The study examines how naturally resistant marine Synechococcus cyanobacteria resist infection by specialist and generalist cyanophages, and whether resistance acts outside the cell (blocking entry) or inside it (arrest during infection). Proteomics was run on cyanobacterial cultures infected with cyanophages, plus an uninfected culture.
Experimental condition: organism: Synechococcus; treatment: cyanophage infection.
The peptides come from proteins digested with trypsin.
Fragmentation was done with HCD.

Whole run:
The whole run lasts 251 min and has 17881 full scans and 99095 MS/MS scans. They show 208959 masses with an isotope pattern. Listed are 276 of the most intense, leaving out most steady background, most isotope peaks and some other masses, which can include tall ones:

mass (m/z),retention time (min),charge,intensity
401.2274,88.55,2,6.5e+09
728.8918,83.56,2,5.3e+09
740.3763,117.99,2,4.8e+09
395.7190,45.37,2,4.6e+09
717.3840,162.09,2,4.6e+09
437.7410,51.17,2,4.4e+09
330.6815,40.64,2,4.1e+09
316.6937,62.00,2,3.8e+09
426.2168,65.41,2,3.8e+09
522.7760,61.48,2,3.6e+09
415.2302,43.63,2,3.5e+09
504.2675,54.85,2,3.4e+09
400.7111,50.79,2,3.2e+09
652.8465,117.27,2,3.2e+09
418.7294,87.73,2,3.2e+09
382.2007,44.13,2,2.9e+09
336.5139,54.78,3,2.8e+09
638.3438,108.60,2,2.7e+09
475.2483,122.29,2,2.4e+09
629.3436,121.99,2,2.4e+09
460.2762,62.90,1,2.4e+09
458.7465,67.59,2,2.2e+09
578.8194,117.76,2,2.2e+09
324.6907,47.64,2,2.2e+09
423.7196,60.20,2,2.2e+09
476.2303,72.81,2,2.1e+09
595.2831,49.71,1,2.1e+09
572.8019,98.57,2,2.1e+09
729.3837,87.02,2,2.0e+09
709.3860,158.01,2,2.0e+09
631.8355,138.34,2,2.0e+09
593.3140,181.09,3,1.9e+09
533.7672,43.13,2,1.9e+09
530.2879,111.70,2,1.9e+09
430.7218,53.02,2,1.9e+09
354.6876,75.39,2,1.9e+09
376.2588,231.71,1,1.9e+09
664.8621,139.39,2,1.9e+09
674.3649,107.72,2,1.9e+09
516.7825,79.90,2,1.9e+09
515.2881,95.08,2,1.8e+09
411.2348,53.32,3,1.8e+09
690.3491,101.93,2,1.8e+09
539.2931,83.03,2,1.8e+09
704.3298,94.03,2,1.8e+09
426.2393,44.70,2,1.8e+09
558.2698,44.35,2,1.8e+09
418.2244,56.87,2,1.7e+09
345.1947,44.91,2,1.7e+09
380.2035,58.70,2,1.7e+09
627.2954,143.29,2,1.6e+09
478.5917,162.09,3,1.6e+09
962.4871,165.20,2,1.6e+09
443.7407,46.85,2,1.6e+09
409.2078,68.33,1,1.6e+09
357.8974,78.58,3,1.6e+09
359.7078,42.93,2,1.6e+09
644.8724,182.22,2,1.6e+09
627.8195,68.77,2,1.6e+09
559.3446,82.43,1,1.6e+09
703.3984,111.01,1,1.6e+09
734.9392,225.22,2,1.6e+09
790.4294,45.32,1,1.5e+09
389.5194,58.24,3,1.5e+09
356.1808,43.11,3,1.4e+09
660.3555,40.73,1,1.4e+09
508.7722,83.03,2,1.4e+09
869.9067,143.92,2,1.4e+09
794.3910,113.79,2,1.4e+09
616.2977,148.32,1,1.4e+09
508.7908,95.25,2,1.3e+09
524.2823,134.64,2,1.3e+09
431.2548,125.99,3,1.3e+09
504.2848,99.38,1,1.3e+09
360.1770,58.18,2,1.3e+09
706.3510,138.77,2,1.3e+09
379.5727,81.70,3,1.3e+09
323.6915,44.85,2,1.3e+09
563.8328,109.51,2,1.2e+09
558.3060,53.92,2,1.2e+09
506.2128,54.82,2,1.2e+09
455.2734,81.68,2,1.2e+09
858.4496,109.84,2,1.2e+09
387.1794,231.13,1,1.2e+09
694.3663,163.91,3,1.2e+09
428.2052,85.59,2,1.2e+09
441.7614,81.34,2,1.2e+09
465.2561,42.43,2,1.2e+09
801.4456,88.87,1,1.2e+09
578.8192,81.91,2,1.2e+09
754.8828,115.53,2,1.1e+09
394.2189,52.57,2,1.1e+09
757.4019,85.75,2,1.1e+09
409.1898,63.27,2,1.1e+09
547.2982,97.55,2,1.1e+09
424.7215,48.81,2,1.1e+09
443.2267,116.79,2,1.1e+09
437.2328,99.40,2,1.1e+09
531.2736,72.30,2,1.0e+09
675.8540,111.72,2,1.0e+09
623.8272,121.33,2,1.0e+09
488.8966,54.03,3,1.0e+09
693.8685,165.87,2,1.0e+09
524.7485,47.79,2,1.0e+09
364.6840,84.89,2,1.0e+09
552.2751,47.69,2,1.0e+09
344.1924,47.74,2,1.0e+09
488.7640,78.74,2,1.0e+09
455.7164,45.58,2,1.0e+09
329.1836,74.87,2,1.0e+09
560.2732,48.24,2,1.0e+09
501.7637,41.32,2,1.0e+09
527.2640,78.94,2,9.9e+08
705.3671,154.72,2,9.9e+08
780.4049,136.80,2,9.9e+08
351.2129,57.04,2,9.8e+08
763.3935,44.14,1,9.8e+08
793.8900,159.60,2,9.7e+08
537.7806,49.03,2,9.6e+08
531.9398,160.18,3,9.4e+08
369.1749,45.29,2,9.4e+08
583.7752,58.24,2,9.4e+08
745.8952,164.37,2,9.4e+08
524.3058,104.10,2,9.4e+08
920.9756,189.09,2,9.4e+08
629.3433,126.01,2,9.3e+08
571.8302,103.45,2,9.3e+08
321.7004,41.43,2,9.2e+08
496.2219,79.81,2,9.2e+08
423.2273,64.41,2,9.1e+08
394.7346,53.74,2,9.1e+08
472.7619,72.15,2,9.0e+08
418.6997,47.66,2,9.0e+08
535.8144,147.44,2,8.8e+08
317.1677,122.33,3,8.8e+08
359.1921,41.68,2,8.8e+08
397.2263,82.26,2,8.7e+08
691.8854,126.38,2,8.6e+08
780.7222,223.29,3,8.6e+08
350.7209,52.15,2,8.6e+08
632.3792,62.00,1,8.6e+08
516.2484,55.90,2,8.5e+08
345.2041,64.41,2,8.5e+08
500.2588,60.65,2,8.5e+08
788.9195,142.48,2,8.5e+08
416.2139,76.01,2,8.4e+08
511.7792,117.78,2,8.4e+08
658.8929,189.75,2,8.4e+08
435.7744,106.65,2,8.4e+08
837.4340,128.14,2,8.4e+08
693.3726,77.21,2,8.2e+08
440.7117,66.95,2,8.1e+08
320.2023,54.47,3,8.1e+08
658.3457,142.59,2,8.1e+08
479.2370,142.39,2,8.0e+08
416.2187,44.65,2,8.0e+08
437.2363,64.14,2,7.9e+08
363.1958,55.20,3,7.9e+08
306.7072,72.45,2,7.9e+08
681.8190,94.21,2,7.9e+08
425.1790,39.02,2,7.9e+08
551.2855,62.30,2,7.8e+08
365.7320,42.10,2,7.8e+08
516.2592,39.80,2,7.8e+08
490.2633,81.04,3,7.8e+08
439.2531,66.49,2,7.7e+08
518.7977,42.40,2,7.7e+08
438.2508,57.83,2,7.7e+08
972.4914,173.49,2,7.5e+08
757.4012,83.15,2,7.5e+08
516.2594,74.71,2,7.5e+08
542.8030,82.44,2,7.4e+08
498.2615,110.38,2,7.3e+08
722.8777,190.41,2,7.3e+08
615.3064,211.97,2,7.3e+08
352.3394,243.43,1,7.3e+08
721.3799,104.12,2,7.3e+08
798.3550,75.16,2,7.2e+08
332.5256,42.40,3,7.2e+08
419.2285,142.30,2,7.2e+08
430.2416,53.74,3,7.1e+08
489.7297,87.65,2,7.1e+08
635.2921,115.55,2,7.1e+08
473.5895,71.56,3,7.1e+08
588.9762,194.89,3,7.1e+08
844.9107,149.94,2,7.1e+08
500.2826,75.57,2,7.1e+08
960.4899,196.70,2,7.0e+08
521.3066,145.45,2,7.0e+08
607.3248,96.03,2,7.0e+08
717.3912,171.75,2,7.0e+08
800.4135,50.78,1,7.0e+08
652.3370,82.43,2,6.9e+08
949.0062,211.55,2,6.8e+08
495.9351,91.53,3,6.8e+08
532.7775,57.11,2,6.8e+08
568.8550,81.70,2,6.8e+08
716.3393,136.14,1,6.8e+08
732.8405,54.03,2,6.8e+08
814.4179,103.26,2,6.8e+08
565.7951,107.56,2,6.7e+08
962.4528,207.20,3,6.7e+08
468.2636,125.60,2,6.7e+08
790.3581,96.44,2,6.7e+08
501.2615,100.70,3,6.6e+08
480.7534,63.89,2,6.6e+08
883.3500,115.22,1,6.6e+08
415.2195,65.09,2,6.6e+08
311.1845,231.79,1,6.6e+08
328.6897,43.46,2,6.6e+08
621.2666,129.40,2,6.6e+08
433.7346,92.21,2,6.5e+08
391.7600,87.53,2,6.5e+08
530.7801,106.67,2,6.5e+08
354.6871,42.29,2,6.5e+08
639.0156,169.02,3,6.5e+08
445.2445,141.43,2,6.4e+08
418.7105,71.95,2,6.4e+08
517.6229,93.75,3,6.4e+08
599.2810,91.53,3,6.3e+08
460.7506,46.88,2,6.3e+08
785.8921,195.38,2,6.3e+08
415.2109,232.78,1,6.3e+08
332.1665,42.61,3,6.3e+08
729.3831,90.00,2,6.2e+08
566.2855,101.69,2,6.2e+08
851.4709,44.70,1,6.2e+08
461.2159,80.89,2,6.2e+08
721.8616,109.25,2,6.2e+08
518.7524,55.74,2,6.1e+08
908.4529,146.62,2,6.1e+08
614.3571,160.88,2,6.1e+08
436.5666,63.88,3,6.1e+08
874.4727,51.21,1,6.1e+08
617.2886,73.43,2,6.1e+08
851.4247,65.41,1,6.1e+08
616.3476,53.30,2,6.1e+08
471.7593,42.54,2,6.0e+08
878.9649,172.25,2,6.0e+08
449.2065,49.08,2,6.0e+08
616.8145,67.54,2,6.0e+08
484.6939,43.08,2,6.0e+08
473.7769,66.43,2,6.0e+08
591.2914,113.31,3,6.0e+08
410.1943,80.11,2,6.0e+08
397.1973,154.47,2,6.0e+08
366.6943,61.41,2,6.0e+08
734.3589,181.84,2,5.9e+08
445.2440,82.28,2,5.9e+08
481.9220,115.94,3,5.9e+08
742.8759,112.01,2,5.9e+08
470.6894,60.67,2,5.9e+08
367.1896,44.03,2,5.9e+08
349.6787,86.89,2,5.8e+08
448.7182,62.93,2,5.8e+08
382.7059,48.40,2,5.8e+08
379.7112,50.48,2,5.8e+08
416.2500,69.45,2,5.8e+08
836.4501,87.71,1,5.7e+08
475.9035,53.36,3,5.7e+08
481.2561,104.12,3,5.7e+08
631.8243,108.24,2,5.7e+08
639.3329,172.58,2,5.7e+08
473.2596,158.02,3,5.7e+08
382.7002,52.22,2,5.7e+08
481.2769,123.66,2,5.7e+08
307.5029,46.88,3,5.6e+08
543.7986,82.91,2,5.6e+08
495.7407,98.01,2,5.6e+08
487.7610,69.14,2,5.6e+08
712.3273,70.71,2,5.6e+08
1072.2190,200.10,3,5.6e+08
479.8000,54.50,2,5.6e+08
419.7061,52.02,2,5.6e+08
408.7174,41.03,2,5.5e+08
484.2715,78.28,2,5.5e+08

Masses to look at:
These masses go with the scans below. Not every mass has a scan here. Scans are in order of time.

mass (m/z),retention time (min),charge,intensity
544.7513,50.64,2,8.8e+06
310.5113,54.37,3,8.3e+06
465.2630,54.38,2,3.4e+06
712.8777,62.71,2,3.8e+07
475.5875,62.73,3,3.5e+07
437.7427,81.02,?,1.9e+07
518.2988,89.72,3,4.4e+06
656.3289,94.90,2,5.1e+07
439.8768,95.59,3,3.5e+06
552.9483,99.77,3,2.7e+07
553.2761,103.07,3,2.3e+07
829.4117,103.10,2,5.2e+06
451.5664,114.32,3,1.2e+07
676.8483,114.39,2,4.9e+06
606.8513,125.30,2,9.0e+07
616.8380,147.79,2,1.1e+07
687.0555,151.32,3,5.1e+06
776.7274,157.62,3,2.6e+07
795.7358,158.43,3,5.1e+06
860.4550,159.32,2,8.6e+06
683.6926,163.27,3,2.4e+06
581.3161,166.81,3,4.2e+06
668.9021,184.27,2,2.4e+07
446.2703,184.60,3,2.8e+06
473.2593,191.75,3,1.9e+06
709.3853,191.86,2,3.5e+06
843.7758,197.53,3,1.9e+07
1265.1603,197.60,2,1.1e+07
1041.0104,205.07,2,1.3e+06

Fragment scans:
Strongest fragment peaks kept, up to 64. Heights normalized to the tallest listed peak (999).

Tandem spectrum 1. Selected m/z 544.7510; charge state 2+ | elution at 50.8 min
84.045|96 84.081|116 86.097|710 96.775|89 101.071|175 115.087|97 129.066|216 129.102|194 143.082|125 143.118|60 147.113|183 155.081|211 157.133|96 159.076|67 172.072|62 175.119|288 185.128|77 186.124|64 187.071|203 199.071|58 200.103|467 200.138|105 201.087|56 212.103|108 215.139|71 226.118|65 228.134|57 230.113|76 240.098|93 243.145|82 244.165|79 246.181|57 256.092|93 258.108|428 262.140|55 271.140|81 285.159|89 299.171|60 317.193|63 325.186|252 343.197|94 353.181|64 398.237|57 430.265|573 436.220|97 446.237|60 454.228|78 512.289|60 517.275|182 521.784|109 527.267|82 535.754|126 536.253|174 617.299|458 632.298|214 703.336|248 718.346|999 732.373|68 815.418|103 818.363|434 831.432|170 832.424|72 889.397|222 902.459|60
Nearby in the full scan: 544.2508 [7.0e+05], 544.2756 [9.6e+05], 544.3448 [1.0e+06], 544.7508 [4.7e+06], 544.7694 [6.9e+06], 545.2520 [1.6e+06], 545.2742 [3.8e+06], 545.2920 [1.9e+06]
Ions assigned: [(175.119, "y1 +R"), (317.193, "y3 +AA"), (446.237, "y4 +E"), (517.275, "y5 +A"), (632.298, "y6 +D"), (703.336, "y7 +A"), (818.363, "y8 +D"), (889.397, "y9 +A"), (129.066, "b2 +GA"), (200.103, "b3 +A"), (271.140, "b4 +A"), (101.071, "a2"), (243.145, "a4"), (258.108, "AAD internal"), (84.045, "immonium E-H2O")]
Ranked matches:
- GAAADADAEAAR (very high, 99%)

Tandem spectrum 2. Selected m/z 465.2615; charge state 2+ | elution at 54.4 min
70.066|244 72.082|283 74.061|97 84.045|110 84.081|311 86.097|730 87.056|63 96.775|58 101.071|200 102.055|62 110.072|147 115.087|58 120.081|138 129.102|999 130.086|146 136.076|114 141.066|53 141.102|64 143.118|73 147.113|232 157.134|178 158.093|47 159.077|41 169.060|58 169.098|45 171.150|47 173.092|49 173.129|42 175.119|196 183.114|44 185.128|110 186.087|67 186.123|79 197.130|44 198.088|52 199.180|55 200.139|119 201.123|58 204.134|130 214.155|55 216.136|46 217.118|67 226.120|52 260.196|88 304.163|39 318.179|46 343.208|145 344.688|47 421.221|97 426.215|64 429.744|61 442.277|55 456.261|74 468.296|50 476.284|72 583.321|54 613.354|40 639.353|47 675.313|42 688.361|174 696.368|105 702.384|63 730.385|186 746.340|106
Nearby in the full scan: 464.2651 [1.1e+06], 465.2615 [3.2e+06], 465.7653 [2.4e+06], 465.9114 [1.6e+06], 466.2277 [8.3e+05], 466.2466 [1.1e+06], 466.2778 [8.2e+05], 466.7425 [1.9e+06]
Ions assigned: [(147.113, "y1 +K"), (260.196, "y2 +L"), (468.296, "y4 +AH"), (583.321, "y5 +D"), (730.385, "y6 +F"), (429.744, "y7++ +K"), (200.139, "b2 +AK"), (129.102, "y1-H2O"), (130.086, "y1-NH3"), (183.114, "b2-NH3"), (456.261, "p-H2O++"), (84.081, "immonium K-NH3"), (86.097, "immonium L/I"), (110.072, "immonium H"), (120.081, "immonium F")]
Ranked matches:
- AKFDAHLK (high, 90%)

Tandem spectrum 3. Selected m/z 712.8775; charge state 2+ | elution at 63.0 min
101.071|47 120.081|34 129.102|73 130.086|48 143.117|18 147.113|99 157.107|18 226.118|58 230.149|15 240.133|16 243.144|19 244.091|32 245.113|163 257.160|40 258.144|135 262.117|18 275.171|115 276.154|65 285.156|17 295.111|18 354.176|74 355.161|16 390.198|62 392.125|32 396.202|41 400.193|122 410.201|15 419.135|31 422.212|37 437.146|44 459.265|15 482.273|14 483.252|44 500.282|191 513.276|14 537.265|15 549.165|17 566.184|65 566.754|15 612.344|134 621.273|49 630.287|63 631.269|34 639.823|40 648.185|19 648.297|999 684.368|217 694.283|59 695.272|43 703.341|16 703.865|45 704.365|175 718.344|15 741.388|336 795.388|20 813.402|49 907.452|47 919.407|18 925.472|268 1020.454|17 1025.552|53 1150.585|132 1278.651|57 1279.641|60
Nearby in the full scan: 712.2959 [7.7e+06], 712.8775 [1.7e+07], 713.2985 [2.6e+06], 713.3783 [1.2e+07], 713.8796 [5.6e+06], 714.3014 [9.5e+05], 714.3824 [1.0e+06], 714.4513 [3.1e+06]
Ions assigned: [(147.113, "y1 +K"), (275.171, "y2 +Q"), (500.282, "y4 +PQ"), (684.368, "y6 +PS"), (813.402, "y7 +E"), (1025.552, "y9 +LV"), (400.193, "b3 +RQD"), (513.276, "b4 +L"), (612.344, "b5 +V"), (741.388, "b6 +E"), (925.472, "b8 +PS"), (1150.585, "b10 +PQ"), (1278.651, "b11 +Q"), (639.823, "b11++"), (129.102, "y1-H2O"), (130.086, "y1-NH3"), (257.160, "y2-H2O"), (258.144, "y2-NH3"), (482.273, "y4-H2O"), (483.252, "y4-NH3"), (907.452, "b8-H2O"), (703.865, "p-H2O++"), (704.365, "p-NH3++"), (226.118, "PQ internal"), (244.091, "QD internal"), (354.176, "PQQ internal"), (410.201, "PSPQ internal"), (101.071, "immonium Q")]
Ranked matches:
- RQDLVEPSPQQK (very high, 99%)

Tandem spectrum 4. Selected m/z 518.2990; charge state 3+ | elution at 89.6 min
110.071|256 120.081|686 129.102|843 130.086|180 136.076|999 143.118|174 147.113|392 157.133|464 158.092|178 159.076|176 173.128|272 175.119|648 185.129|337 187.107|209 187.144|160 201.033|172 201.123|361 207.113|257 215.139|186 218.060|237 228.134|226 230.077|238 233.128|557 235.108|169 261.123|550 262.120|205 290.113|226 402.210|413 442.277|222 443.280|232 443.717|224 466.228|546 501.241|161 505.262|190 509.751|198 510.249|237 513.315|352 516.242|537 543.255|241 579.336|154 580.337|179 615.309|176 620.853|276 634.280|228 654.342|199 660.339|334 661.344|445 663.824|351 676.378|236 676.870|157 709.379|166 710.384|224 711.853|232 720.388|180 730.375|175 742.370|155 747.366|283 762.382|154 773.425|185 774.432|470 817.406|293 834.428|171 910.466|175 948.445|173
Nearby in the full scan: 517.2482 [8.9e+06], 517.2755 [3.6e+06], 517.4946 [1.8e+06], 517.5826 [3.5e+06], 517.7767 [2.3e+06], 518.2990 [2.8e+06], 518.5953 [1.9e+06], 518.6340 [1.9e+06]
Ions assigned: [(175.119, "y1 +R"), (513.315, "y4 +PQL"), (620.853, "y10++"), (185.129, "b2 +LA"), (158.092, "y1-NH3"), (676.378, "y11-NH3++"), (157.133, "a2")]
Ranked matches:
- LAQTLEQQKPQLR (high, 90%)

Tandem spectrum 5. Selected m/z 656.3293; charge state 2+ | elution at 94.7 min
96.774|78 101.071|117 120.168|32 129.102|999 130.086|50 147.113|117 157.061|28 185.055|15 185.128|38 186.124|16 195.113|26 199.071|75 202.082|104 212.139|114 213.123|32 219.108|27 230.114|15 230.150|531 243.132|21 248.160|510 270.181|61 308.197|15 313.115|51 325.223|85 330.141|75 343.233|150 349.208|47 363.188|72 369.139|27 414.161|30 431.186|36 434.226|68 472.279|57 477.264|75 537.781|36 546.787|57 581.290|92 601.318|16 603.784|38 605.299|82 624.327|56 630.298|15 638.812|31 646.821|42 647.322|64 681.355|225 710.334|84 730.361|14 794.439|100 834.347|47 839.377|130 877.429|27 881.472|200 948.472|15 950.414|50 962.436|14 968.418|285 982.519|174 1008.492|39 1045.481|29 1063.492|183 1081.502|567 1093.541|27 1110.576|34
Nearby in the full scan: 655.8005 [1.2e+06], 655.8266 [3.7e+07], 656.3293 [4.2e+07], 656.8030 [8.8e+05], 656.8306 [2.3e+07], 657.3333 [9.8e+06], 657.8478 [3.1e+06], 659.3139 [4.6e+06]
Ions assigned: [(147.113, "y1 +K"), (248.160, "y2 +T"), (349.208, "y3 +T"), (477.264, "y5 +GA"), (681.355, "y7 +GF"), (794.439, "y8 +L"), (881.472, "y9 +S"), (982.519, "y10 +T"), (1110.576, "y11 +Q"), (202.082, "b2 +SN"), (330.141, "b3 +Q"), (431.186, "b4 +T"), (129.102, "y1-H2O"), (130.086, "y1-NH3"), (230.150, "y2-H2O"), (1093.541, "y11-NH3"), (546.787, "y11-H2O++"), (185.055, "b2-NH3"), (313.115, "b3-NH3"), (414.161, "b4-NH3"), (647.322, "p-H2O++"), (230.114, "GAT internal"), (101.071, "immonium Q")]
Ranked matches:
- SNQTSLGFGATTK (very high, 99%)

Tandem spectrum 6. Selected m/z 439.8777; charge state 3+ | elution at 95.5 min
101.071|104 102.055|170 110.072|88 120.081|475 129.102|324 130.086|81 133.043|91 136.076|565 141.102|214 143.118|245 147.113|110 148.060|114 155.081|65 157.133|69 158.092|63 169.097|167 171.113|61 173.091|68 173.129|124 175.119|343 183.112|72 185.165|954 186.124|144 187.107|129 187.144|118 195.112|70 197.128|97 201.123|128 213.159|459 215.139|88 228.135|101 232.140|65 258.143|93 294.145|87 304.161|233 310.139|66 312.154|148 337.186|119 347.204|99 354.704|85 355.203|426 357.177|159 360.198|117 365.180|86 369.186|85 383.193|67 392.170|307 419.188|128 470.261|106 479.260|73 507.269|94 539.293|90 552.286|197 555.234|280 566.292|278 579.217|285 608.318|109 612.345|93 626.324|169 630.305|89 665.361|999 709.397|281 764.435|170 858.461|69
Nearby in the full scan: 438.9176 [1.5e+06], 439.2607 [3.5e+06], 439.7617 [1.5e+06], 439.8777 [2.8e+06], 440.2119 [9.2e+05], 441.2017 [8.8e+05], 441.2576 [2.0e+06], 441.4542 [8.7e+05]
Ions assigned: [(175.119, "y1 +R"), (304.161, "y2 +E"), (419.188, "y3 +D"), (579.217, "y4 +C[+57.0215]"), (369.186, "b3 +RPD"), (539.293, "b5 +LG"), (626.324, "b6 +S"), (158.092, "y1-NH3"), (608.318, "b6-H2O"), (102.055, "immonium E"), (133.043, "immonium C(cam)")]
Ranked matches:
- RPDLGSLC[+57.0215]DER (high, 90%)

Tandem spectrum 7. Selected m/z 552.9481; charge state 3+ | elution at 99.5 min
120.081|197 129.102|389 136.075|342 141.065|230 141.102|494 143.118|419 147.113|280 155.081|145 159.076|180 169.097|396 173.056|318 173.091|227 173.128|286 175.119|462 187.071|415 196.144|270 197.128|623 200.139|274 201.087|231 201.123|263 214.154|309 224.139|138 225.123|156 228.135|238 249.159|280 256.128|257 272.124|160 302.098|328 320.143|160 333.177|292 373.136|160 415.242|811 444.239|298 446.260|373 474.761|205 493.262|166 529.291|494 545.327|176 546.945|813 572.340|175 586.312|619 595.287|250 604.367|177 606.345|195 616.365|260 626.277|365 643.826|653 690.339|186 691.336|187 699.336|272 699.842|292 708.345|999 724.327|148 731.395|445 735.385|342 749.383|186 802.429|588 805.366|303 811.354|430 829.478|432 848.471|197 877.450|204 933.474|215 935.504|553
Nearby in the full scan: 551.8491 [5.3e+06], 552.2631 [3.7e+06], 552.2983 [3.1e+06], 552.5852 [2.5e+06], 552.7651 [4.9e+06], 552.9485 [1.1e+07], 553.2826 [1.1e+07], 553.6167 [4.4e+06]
Ions assigned: [(175.119, "y1 +R"), (444.239, "y7++"), (529.291, "y9++ +GI"), (586.312, "y10++ +N"), (643.826, "y11++ +D"), (708.345, "y12++ +E"), (699.336, "y12-H2O++"), (224.139, "b2-H2O"), (225.123, "b2-NH3"), (214.154, "a2"), (546.945, "p-H2O+++"), (699.842, "y12-H2O++ isotope")]
Ranked matches:
- QLEDNGIQADRLER (high, 90%)

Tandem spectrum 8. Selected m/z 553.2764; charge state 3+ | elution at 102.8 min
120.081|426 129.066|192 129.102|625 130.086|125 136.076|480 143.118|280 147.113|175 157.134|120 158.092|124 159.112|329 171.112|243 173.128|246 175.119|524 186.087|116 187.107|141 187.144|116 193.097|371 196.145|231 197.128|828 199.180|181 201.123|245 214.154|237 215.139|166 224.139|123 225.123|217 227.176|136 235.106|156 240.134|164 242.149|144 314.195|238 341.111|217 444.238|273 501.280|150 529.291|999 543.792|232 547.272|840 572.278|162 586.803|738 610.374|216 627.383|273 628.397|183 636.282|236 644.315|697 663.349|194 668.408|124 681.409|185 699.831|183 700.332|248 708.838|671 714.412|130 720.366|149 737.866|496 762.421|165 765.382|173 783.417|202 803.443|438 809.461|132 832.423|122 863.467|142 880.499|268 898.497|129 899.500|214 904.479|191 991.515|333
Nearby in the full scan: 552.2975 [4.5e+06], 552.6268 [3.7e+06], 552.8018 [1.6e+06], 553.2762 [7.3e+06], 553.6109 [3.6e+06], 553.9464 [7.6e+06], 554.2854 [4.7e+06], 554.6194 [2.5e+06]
Relative to scan 7, this peptide measures about 0.98 Da heavier. Recurring here: that scan's y1, y7++ and y9++. Shifted by that mass, divided by the ion's charge: scan 7's y10++ to 586.803, y11++ to 644.315, y12++ to 708.838.
Ions assigned: [(175.119, "y1 +R"), (444.238, "y7++"), (529.291, "y9++ +GI"), (586.803, "y10++ +N[+0.9840]"), (644.315, "y11++ +D"), (708.838, "y12++ +E"), (765.382, "y13++ +L"), (242.149, "b2 +QL"), (158.092, "y1-NH3"), (699.831, "y12-H2O++"), (700.332, "y12-NH3++"), (224.139, "b2-H2O"), (225.123, "b2-NH3"), (214.154, "a2"), (547.272, "p-H2O+++")]
Ranked matches:
- QLEDN[+0.9840]GIQADRLER (very high, 99%)

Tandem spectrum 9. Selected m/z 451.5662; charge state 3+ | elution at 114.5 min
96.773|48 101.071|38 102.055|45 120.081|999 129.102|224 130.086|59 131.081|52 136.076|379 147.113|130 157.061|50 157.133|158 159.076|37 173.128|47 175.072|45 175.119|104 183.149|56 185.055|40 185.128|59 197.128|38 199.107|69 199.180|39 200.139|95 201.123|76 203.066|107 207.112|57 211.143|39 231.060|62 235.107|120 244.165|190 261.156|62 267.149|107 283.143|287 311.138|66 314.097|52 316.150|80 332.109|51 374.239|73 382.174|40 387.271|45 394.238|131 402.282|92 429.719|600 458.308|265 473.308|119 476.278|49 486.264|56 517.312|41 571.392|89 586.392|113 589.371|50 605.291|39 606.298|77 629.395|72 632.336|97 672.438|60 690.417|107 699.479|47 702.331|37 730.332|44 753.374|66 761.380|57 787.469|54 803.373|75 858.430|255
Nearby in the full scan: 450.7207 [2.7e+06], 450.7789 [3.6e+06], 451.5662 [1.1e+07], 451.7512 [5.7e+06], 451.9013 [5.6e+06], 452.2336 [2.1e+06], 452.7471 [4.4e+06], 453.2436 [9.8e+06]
Ions assigned: [(147.113, "y1 +K"), (402.282, "y3 +VR"), (517.312, "y4 +D"), (632.336, "y5 +D"), (761.380, "y6 +E"), (858.430, "y7 +P"), (429.719, "y7++"), (486.264, "y8++ +L"), (311.138, "b2 +FY"), (382.174, "b3 +A"), (129.102, "y1-H2O"), (130.086, "y1-NH3"), (283.143, "a2"), (157.133, "AL-CO internal"), (183.149, "LP-CO internal"), (185.128, "AL internal"), (203.066, "DD-CO internal"), (207.112, "YA-CO internal"), (211.143, "LP internal"), (231.060, "DD internal"), (235.107, "YA internal"), (102.055, "immonium E"), (120.081, "immonium F"), (136.076, "immonium Y")]
Ranked matches:
- FYALPEDDVRK (very high, 99%)

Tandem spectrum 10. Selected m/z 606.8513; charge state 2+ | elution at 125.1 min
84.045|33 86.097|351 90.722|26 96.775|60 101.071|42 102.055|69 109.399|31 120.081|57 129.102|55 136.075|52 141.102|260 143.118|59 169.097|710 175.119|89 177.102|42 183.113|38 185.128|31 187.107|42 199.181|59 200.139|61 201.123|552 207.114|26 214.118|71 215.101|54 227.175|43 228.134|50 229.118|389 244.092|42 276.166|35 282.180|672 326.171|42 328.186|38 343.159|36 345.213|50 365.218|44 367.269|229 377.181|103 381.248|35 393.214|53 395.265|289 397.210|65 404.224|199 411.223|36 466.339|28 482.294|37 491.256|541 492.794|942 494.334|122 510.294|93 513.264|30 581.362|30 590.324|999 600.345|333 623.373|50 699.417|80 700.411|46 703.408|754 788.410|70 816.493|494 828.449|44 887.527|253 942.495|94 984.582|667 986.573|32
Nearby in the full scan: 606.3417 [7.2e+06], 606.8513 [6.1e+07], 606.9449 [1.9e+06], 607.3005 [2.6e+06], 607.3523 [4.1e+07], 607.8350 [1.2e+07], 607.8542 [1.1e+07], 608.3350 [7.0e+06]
Ions assigned: [(175.119, "y1 +R"), (276.166, "y2 +T"), (404.224, "y4 +GA"), (491.256, "y5 +S"), (590.324, "y6 +V"), (703.408, "y7 +I"), (816.493, "y8 +L"), (887.527, "y9 +A"), (984.582, "y10 +P"), (492.794, "y10++"), (229.118, "b2 +VE"), (326.171, "b3 +P"), (397.210, "b4 +A"), (510.294, "b5 +L"), (623.373, "b6 +I"), (201.123, "a2"), (482.294, "a5"), (141.102, "PA-CO internal"), (169.097, "PA internal"), (185.128, "AL internal"), (187.107, "VS internal"), (199.181, "LI-CO internal"), (227.175, "LI internal"), (282.180, "PAL internal"), (395.265, "PALI internal"), (411.223, "EPAL internal"), (494.334, "PALIV internal"), (581.362, "PALIVS internal"), (84.045, "immonium E-H2O"), (86.097, "immonium L/I"), (102.055, "immonium E")]
Ranked matches:
- VEPALIVSGATR (very high, 99%)

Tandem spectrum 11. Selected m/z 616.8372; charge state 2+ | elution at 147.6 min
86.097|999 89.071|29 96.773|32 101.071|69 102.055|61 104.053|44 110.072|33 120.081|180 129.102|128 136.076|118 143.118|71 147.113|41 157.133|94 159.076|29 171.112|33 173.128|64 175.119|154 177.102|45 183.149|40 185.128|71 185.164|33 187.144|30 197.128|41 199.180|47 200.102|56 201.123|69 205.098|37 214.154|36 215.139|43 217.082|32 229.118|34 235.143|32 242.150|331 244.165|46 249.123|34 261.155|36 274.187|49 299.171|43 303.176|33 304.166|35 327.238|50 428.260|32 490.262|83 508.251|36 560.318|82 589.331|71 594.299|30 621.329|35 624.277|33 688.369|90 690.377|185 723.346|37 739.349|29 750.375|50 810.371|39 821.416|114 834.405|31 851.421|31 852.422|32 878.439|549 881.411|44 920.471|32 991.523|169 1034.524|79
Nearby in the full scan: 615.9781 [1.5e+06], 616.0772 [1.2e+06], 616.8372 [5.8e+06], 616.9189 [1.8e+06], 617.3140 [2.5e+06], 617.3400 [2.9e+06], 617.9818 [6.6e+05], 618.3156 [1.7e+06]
Ions assigned: [(175.119, "y1 +R"), (274.187, "y2 +V"), (490.262, "y4 +SE"), (589.331, "y5 +V"), (690.377, "y6 +T"), (821.416, "y7 +M"), (878.439, "y8 +G"), (991.523, "y9 +I"), (242.150, "b3 +AGI"), (101.071, "a2"), (214.154, "a3"), (143.118, "GI-CO internal"), (171.112, "GI internal"), (173.128, "TV-CO internal"), (201.123, "TV internal"), (217.082, "SE internal"), (229.118, "EV internal"), (86.097, "immonium L/I"), (102.055, "immonium E"), (104.053, "immonium M")]
Ranked matches:
- AGIIGMTVSEVR (very high, 99%)

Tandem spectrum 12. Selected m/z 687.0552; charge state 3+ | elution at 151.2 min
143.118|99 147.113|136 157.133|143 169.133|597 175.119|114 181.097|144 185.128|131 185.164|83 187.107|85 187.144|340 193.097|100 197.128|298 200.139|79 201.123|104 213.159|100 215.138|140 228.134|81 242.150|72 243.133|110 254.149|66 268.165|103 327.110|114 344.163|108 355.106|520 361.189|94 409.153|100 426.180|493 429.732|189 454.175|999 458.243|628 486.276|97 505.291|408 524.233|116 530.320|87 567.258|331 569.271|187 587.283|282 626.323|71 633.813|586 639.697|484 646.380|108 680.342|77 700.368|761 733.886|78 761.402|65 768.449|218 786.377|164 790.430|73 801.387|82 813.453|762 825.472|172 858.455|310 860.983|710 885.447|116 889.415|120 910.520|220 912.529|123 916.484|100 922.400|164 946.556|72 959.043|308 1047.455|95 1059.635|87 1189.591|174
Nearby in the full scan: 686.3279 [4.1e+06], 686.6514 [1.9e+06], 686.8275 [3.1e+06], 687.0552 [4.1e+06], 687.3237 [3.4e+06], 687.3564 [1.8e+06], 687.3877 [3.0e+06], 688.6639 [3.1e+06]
Ions assigned: [(147.113, "y1 +K"), (646.380, "y6"), (761.402, "y7 +D"), (858.455, "y8 +P"), (429.732, "y8++"), (486.276, "y9++ +L"), (768.449, "y14++"), (825.472, "y15++ +N"), (860.983, "y16++ +A"), (910.520, "y17++ +V"), (959.043, "y18++ +P"), (639.697, "y18+++")]
Ranked matches:
- AAPVANPRPLTLPDGTVLEK (very high, 99%)

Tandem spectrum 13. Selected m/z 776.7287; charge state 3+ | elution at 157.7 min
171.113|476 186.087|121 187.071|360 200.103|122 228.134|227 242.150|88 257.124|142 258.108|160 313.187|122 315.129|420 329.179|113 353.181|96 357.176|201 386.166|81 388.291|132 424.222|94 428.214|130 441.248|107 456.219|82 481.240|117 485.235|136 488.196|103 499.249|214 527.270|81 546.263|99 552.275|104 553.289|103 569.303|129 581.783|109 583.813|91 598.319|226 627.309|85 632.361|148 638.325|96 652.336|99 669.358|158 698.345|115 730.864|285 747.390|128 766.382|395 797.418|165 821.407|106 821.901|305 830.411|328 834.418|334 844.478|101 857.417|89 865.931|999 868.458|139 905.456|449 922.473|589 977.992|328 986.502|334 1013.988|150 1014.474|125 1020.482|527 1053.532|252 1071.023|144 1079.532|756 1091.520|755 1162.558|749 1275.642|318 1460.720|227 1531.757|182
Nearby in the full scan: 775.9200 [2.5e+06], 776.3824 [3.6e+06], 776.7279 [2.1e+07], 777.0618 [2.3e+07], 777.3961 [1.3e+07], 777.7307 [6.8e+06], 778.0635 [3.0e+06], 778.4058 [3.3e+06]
Ions assigned: [(388.291, "y3 +KIK"), (632.361, "y5 +ED"), (747.390, "y6 +D"), (834.418, "y7 +S"), (905.456, "y8 +A"), (1020.482, "y9 +D"), (1091.520, "y10 +A"), (546.263, "y10++"), (1162.558, "y11 +A"), (581.783, "y11++"), (1275.642, "y12 +L"), (638.325, "y12++"), (1460.720, "y14 +GQ"), (730.864, "y14++"), (1531.757, "y15 +A"), (766.382, "y15++"), (830.411, "y16++ +Q"), (865.931, "y17++ +A"), (922.473, "y18++ +L"), (986.502, "y19++ +Q"), (1079.532, "y21++ +GE"), (171.113, "b2 +AV"), (228.134, "b3 +G"), (357.176, "b4 +E"), (485.235, "b5 +Q"), (598.319, "b6 +L"), (669.358, "b7 +A"), (797.418, "b8 +Q"), (868.458, "b9 +A"), (1053.532, "b11 +GQ"), (821.407, "y16-H2O++"), (821.901, "y16-NH3++"), (857.417, "y17-NH3++"), (977.992, "y19-NH3++"), (1071.023, "y21-NH3++"), (652.336, "b7-NH3"), (329.179, "a4"), (186.087, "GQ internal"), (187.071, "GE internal"), (200.103, "AQ internal"), (242.150, "QL internal"), (257.124, "QAG internal"), (258.108, "EQ internal"), (313.187, "QLA internal"), (315.129, "GEQ internal"), (428.214, "GEQL internal"), (441.248, "QLAQ internal"), (488.196, "DEDK internal")]
Ranked matches:
- AVGEQLAQAGQLAADASDEDKIK (very high, 99%)

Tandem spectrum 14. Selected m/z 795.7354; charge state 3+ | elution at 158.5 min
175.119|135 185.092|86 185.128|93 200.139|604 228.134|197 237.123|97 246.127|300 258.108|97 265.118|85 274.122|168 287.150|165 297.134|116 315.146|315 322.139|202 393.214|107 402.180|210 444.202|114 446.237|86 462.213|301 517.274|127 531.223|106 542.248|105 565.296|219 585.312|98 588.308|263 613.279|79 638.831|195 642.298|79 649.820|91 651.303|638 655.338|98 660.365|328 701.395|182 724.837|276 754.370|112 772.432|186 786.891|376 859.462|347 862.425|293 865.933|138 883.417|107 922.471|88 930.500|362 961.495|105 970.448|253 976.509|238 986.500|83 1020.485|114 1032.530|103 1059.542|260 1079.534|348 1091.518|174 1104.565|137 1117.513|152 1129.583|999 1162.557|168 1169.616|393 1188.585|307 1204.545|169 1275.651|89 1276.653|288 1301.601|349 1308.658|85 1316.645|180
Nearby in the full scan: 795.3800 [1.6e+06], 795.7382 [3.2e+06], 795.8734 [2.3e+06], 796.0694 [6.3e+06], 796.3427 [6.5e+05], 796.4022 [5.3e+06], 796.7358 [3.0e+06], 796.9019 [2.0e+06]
Ions assigned: nothing assigned
Ranked matches: unknown

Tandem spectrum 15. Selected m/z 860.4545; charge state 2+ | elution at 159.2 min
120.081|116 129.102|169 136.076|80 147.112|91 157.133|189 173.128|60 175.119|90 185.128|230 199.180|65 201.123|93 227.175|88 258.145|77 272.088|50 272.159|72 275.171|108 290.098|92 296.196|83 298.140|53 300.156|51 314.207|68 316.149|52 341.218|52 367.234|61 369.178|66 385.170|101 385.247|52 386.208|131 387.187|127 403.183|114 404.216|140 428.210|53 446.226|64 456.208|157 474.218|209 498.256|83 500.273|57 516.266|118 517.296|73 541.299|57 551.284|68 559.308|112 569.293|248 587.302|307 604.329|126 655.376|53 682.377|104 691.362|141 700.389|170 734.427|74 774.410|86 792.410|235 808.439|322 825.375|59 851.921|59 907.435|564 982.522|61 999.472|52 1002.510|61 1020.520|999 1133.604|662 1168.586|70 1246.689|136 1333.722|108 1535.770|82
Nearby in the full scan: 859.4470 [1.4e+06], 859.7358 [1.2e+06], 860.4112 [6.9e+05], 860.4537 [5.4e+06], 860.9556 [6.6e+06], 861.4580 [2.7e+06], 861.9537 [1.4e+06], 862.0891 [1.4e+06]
Ions assigned: [(147.112, "y1 +K"), (275.171, "y2 +Q"), (404.216, "y3 +E"), (517.296, "y4 +I"), (604.329, "y5 +S"), (691.362, "y6 +S"), (792.410, "y7 +T"), (907.435, "y8 +D"), (1020.520, "y9 +L"), (1133.604, "y10 +I"), (1246.689, "y11 +L"), (1333.722, "y12 +S"), (1535.770, "y14 +SD"), (185.128, "b2 +LA"), (272.159, "b3 +S"), (387.187, "b4 +D"), (474.218, "b5 +S"), (587.302, "b6 +L"), (700.389, "b7 +I"), (129.102, "y1-H2O"), (258.145, "y2-NH3"), (500.273, "y4-NH3"), (1002.510, "y9-H2O"), (369.178, "b4-H2O"), (456.208, "b5-H2O"), (569.293, "b6-H2O"), (682.377, "b7-H2O"), (157.133, "a2"), (446.226, "a5"), (559.308, "a6"), (173.128, "SL-CO internal"), (199.180, "LI-CO internal"), (201.123, "SL internal"), (227.175, "LI internal"), (272.088, "SDS-H2O internal"), (290.098, "SDS internal"), (296.196, "SLI-H2O internal"), (298.140, "DSL-H2O internal"), (314.207, "SLI internal"), (316.149, "DSL internal"), (403.183, "SDSL internal")]
Ranked matches:
- LASDSLILDTSSIEQK (very high, 99%)

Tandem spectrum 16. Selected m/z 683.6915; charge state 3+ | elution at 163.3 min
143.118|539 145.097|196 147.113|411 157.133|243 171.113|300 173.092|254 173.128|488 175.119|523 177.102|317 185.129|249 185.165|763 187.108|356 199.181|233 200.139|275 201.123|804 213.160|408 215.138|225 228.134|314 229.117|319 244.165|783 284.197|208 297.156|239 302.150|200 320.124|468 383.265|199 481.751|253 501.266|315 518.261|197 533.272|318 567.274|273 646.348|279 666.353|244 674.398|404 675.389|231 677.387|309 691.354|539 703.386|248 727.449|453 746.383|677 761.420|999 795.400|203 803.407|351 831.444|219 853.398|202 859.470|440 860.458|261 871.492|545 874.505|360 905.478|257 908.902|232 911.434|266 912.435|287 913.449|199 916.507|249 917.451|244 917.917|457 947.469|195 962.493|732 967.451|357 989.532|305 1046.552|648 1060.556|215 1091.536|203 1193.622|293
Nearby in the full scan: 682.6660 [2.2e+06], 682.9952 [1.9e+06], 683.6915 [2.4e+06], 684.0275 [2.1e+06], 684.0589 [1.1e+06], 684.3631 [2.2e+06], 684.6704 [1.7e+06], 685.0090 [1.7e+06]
Ions assigned: [(147.113, "y1 +K"), (567.274, "y4 +YAE[+57.0215]"), (962.493, "y8"), (481.751, "y8++"), (1091.536, "y9 +E"), (746.383, "b7"), (859.470, "b8 +L")]
Ranked matches:
- HLPDPSVLVEPAQVYAE[+57.0215]K (very low, 35%)

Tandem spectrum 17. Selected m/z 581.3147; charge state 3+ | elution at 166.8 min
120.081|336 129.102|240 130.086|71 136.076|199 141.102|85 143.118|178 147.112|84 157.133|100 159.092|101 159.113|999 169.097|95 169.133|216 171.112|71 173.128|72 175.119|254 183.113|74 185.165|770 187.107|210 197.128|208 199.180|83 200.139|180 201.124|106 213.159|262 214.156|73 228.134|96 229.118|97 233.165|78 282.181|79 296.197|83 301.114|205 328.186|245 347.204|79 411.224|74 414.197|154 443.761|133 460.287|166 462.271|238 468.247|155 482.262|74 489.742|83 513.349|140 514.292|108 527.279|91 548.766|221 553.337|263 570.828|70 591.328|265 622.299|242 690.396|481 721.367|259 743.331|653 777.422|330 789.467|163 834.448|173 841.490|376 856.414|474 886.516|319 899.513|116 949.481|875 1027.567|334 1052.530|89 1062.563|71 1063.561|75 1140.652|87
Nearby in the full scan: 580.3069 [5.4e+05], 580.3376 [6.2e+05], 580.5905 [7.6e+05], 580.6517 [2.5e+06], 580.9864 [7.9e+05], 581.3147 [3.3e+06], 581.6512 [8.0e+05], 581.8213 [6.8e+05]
Ions assigned: [(175.119, "y1 +R"), (347.204, "y3 +TA"), (460.287, "y4 +L"), (591.328, "y5 +M"), (690.396, "y6 +V"), (789.467, "y7 +V"), (886.516, "y8 +P"), (443.761, "y8++"), (743.331, "b7"), (856.414, "b8 +L"), (1052.530, "b10 +PV"), (296.197, "PVV internal")]
Ranked matches:
- LRDAGDDLPVVMLTAR (very high, 99%)
Another precursor seems to contribute: VIDLVC[+57.0215]PFAK, charge 2, m/z 581.32; its peaks: y1 147.112, b2 213.159, b3 328.186, y4 462.271, y5 622.299, y6 721.367, y7 834.448, y8 949.481, y9 1062.563

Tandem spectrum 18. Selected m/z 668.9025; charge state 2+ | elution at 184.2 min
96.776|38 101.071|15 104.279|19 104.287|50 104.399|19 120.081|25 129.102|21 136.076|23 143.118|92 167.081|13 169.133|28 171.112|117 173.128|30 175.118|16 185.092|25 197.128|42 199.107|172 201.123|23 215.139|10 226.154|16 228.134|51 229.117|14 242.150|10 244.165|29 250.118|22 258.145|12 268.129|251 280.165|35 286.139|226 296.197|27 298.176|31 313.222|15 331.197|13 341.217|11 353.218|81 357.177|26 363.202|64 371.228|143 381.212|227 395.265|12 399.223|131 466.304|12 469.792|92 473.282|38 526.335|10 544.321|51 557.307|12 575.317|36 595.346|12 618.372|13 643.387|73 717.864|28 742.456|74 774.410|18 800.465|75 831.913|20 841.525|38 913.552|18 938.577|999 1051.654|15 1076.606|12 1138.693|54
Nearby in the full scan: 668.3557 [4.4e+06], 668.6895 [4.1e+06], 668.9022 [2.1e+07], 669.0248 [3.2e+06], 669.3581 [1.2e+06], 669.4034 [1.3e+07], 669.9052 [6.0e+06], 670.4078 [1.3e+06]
Ions assigned: [(175.118, "y1 +R"), (473.282, "y5"), (544.321, "y6 +A"), (643.387, "y7 +V"), (742.456, "y8 +V"), (841.525, "y9 +V"), (938.577, "y10 +P"), (469.792, "y10++"), (1051.654, "y11 +I"), (526.335, "y11++"), (1138.693, "y12 +S"), (618.372, "y13++ +P"), (199.107, "b2 +TP"), (286.139, "b3 +S"), (399.223, "b4 +I"), (595.346, "b6 +PV"), (268.129, "b3-H2O"), (381.212, "b4-H2O"), (171.112, "a2"), (258.145, "a3"), (371.228, "a4"), (167.081, "PS-H2O internal"), (169.133, "PV-CO internal"), (173.128, "SI-CO internal"), (185.092, "PS internal"), (197.128, "PV internal"), (201.123, "SI internal"), (228.134, "VAG internal"), (242.150, "GAL internal"), (280.165, "PSI-H2O internal"), (296.197, "PVV internal"), (298.176, "PSI internal"), (395.265, "PVVV internal"), (466.304, "PVVVA internal")]
Ranked matches:
- TPSIPVVVAGALGR (very high, 99%)

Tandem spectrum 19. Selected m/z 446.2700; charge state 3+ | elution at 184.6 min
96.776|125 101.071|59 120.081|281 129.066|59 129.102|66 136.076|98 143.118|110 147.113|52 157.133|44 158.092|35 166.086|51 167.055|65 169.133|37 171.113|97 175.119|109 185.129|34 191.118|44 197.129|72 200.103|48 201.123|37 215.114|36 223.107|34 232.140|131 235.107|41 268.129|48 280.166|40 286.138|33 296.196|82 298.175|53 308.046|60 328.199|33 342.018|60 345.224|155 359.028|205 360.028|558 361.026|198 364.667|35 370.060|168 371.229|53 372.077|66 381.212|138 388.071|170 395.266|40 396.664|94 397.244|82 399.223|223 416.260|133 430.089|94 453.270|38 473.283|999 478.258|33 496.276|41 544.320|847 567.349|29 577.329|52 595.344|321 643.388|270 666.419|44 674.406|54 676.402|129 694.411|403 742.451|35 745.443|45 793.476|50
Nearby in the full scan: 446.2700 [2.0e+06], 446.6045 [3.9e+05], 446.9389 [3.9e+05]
Same neutral mass as scan 18, at another charge and at about the same time. The peaks in common include that scan's b3, b4, b6, y1, y5, y6, y7 and y8.
Ions assigned: [(175.119, "y1 +R"), (232.140, "y2 +G"), (345.224, "y3 +L"), (416.260, "y4 +A"), (473.283, "y5 +G"), (544.320, "y6 +A"), (643.388, "y7 +V"), (742.451, "y8 +V"), (286.138, "b3 +TPS"), (399.223, "b4 +I"), (496.276, "b5 +P"), (595.344, "b6 +V"), (694.411, "b7 +V"), (793.476, "b8 +V"), (158.092, "y1-NH3"), (215.114, "y2-NH3"), (328.199, "y3-NH3"), (268.129, "b3-H2O"), (381.212, "b4-H2O"), (577.329, "b6-H2O"), (676.402, "b7-H2O"), (171.113, "a2"), (371.229, "a4"), (567.349, "a6"), (666.419, "a7"), (101.071, "AG-CO internal"), (129.066, "AG internal"), (157.133, "AL-CO internal"), (169.133, "PV-CO internal"), (185.129, "AL internal"), (197.129, "PV internal"), (200.103, "AGA internal"), (201.123, "SI internal"), (280.166, "PSI-H2O internal"), (296.196, "PVV internal"), (298.175, "PSI internal"), (395.266, "PVVV internal"), (397.244, "SIPV internal")]
Ranked matches:
- TPSIPVVVAGALGR (very high, 99%)

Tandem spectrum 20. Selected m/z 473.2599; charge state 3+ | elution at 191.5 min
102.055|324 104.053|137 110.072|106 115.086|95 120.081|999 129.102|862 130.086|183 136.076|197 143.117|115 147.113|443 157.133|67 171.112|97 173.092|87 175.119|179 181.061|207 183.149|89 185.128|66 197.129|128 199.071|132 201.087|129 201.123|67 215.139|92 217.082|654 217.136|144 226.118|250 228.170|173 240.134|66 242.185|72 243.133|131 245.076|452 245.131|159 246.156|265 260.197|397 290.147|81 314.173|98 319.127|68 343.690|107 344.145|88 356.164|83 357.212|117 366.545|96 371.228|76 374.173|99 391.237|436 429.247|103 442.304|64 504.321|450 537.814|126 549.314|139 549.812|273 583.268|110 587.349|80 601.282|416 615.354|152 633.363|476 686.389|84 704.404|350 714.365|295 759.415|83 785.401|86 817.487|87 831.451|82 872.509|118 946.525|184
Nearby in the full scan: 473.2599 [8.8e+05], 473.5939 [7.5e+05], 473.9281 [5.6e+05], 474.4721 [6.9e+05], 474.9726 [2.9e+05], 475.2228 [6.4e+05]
Ions assigned: [(147.113, "y1 +K"), (260.197, "y2 +L"), (391.237, "y3 +M"), (504.321, "y4 +I"), (633.363, "y5 +E"), (704.404, "y6 +A"), (817.487, "y7 +I"), (946.525, "y8 +E"), (537.814, "y9++ +K"), (587.349, "y10++ +V"), (245.076, "b2 +DE"), (344.145, "b3 +V"), (601.282, "b5 +KE"), (714.365, "b6 +I"), (785.401, "b7 +A"), (129.102, "y1-H2O"), (130.086, "y1-NH3"), (242.185, "y2-H2O"), (615.354, "y5-H2O"), (686.389, "y6-H2O"), (583.268, "b5-H2O"), (217.082, "a2"), (157.133, "IA-CO internal"), (173.092, "AE-CO internal"), (185.128, "IA internal"), (201.087, "AE internal"), (215.139, "EI-CO internal"), (217.136, "IM-CO internal"), (228.170, "VK internal"), (243.133, "EI internal"), (245.131, "IM internal"), (314.173, "EIA internal"), (356.164, "EIM-H2O internal"), (357.212, "EVK internal"), (371.228, "KEI internal"), (374.173, "EIM internal"), (102.055, "immonium E"), (104.053, "immonium M")]
Ranked matches:
- DEVKEIAEIMLK (very high, 99%)

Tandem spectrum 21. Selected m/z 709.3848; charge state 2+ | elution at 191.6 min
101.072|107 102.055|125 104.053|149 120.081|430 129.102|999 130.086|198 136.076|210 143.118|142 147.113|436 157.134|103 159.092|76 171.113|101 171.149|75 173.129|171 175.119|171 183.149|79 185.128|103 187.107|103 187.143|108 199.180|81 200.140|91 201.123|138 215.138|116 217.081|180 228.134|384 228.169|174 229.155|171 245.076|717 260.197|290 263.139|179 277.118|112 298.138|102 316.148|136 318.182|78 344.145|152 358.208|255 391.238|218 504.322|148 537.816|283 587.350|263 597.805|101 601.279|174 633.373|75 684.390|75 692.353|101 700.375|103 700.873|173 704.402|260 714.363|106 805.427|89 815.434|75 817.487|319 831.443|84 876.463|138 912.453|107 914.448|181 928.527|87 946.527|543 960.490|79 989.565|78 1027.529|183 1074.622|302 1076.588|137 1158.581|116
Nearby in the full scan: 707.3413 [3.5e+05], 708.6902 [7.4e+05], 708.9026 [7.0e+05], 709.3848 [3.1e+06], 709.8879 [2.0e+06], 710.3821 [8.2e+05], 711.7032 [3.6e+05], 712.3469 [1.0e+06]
The same neutral mass as scan 20, in a different charge state and at about the same time. Shared peaks include that scan's y2, y3, y4, y6, y7, y8, y9++ and y10++.
Ions assigned: [(147.113, "y1 +K"), (260.197, "y2 +L"), (391.238, "y3 +M"), (504.322, "y4 +I"), (704.402, "y6 +AE"), (817.487, "y7 +I"), (946.527, "y8 +E"), (1074.622, "y9 +K"), (537.816, "y9++"), (587.350, "y10++ +V"), (245.076, "b2 +DE"), (344.145, "b3 +V"), (601.279, "b5 +KE"), (714.363, "b6 +I"), (914.448, "b8 +AE"), (1027.529, "b9 +I"), (1158.581, "b10 +M"), (129.102, "y1-H2O"), (130.086, "y1-NH3"), (217.081, "a2"), (316.148, "a3"), (700.375, "p-H2O++"), (700.873, "p-NH3++"), (157.134, "IA-CO internal"), (185.128, "IA internal"), (228.169, "VK internal"), (102.055, "immonium E"), (104.053, "immonium M")]
Ranked matches:
- DEVKEIAEIMLK (very high, 99%)

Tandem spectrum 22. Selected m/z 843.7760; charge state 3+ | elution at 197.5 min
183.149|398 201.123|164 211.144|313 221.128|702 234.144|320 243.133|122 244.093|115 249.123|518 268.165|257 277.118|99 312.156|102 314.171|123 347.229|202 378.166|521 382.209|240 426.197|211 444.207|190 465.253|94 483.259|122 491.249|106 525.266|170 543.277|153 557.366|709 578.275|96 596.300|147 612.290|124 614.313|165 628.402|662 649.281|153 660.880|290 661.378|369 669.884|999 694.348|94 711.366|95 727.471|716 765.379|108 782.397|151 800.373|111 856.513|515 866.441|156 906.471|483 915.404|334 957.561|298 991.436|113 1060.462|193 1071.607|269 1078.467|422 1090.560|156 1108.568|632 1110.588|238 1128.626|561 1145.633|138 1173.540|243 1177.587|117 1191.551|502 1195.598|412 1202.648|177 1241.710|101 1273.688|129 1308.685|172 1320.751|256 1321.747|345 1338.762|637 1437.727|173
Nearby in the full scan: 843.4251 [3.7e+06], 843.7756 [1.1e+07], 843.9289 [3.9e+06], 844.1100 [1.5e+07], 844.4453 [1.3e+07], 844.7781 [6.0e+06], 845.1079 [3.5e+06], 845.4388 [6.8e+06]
Ions assigned: [(234.144, "y2 +SK"), (347.229, "y3 +I"), (557.366, "y5 +PI"), (628.402, "y6 +A"), (727.471, "y7 +V"), (856.513, "y8 +E"), (957.561, "y9 +T"), (1071.607, "y10 +N"), (1128.626, "y11 +G"), (1241.710, "y12 +L"), (1338.762, "y13 +P"), (669.884, "y13++"), (201.123, "b2 +SL"), (444.207, "b5 +GGE"), (543.277, "b6 +V"), (614.313, "b7 +A"), (800.373, "b9 +GE"), (915.404, "b10 +D"), (1078.467, "b11 +Y"), (1191.551, "b12 +L"), (1320.751, "y13-H2O"), (1321.747, "y13-NH3"), (660.880, "y13-H2O++"), (661.378, "y13-NH3++"), (426.197, "b5-H2O"), (525.266, "b6-H2O"), (596.300, "b7-H2O"), (1060.462, "b11-H2O"), (1173.540, "b12-H2O"), (183.149, "LP-CO internal"), (211.144, "LP internal"), (244.093, "GGE internal"), (268.165, "PLG internal"), (382.209, "PLGN internal"), (483.259, "PLGNT internal")]
Ranked matches:
- SLGGEVAGEDYLPLGNTEVAPIISK (very high, 99%)

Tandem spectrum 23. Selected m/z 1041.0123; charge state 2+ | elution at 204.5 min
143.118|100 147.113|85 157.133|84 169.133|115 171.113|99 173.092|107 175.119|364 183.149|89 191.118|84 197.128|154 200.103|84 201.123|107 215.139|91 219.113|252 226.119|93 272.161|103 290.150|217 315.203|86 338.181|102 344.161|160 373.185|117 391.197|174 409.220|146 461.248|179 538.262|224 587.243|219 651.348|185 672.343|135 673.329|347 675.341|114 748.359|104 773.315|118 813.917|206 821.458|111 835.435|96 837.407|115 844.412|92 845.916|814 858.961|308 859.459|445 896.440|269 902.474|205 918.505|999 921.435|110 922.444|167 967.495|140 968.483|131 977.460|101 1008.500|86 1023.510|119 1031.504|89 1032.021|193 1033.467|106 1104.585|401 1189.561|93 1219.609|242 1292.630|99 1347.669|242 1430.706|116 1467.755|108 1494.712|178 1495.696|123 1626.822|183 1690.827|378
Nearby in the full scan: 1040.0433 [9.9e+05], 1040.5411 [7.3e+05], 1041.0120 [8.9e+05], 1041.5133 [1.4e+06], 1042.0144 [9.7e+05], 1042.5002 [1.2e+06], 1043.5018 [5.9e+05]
Ions assigned: [(175.119, "y1 +R"), (338.181, "y2 +Y"), (409.220, "y3 +A"), (538.262, "y4 +E"), (651.348, "y5 +I"), (821.458, "y7 +GL"), (918.505, "y8 +P"), (1104.585, "y9 +W"), (1219.609, "y10 +D"), (1347.669, "y11 +Q"), (1494.712, "y12 +M[+15.9949]"), (1690.827, "y14 +PV"), (845.916, "y14++"), (896.440, "y15++ +T"), (219.113, "b2 +FA"), (290.150, "b3 +A"), (391.197, "b4 +T"), (1430.706, "y12-CH4SO"), (1626.822, "y14-CH4SO"), (813.917, "y14-CH4SO++"), (837.407, "y14-NH3++"), (373.185, "b4-H2O"), (191.118, "a2"), (143.118, "GL-CO internal"), (169.133, "PV-CO internal"), (171.113, "GL internal"), (173.092, "AT internal"), (197.128, "PV internal")]
Ranked matches:
- FAATPVM[+15.9949]QDWPGLIEAYR (very high, 99%)

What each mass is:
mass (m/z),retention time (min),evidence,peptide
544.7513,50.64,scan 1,GAAADADAEAAR
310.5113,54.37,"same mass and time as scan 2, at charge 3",AKFDAHLK
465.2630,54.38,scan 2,AKFDAHLK
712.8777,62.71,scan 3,RQDLVEPSPQQK
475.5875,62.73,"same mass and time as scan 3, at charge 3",RQDLVEPSPQQK
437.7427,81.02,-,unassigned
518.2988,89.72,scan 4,LAQTLEQQKPQLR
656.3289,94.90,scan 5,SNQTSLGFGATTK
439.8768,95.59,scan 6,RPDLGSLC[+57.0215]DER
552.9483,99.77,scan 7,QLEDNGIQADRLER
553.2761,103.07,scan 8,QLEDN[+0.9840]GIQADRLER
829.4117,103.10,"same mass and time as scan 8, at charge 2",QLEDN[+0.9840]GIQADRLER
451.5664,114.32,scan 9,FYALPEDDVRK
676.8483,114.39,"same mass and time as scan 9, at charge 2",FYALPEDDVRK
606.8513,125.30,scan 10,VEPALIVSGATR
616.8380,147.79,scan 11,AGIIGMTVSEVR
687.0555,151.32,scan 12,AAPVANPRPLTLPDGTVLEK
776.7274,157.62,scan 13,AVGEQLAQAGQLAADASDEDKIK
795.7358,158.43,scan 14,unassigned
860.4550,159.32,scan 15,LASDSLILDTSSIEQK
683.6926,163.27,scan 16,HLPDPSVLVEPAQVYAE[+57.0215]K (only a guess)
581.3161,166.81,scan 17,LRDAGDDLPVVMLTAR
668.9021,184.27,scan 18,TPSIPVVVAGALGR
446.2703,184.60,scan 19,TPSIPVVVAGALGR
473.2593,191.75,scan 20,DEVKEIAEIMLK
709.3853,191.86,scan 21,DEVKEIAEIMLK
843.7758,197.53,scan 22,SLGGEVAGEDYLPLGNTEVAPIISK
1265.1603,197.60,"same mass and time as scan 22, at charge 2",SLGGEVAGEDYLPLGNTEVAPIISK
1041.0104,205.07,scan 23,FAATPVM[+15.9949]QDWPGLIEAYR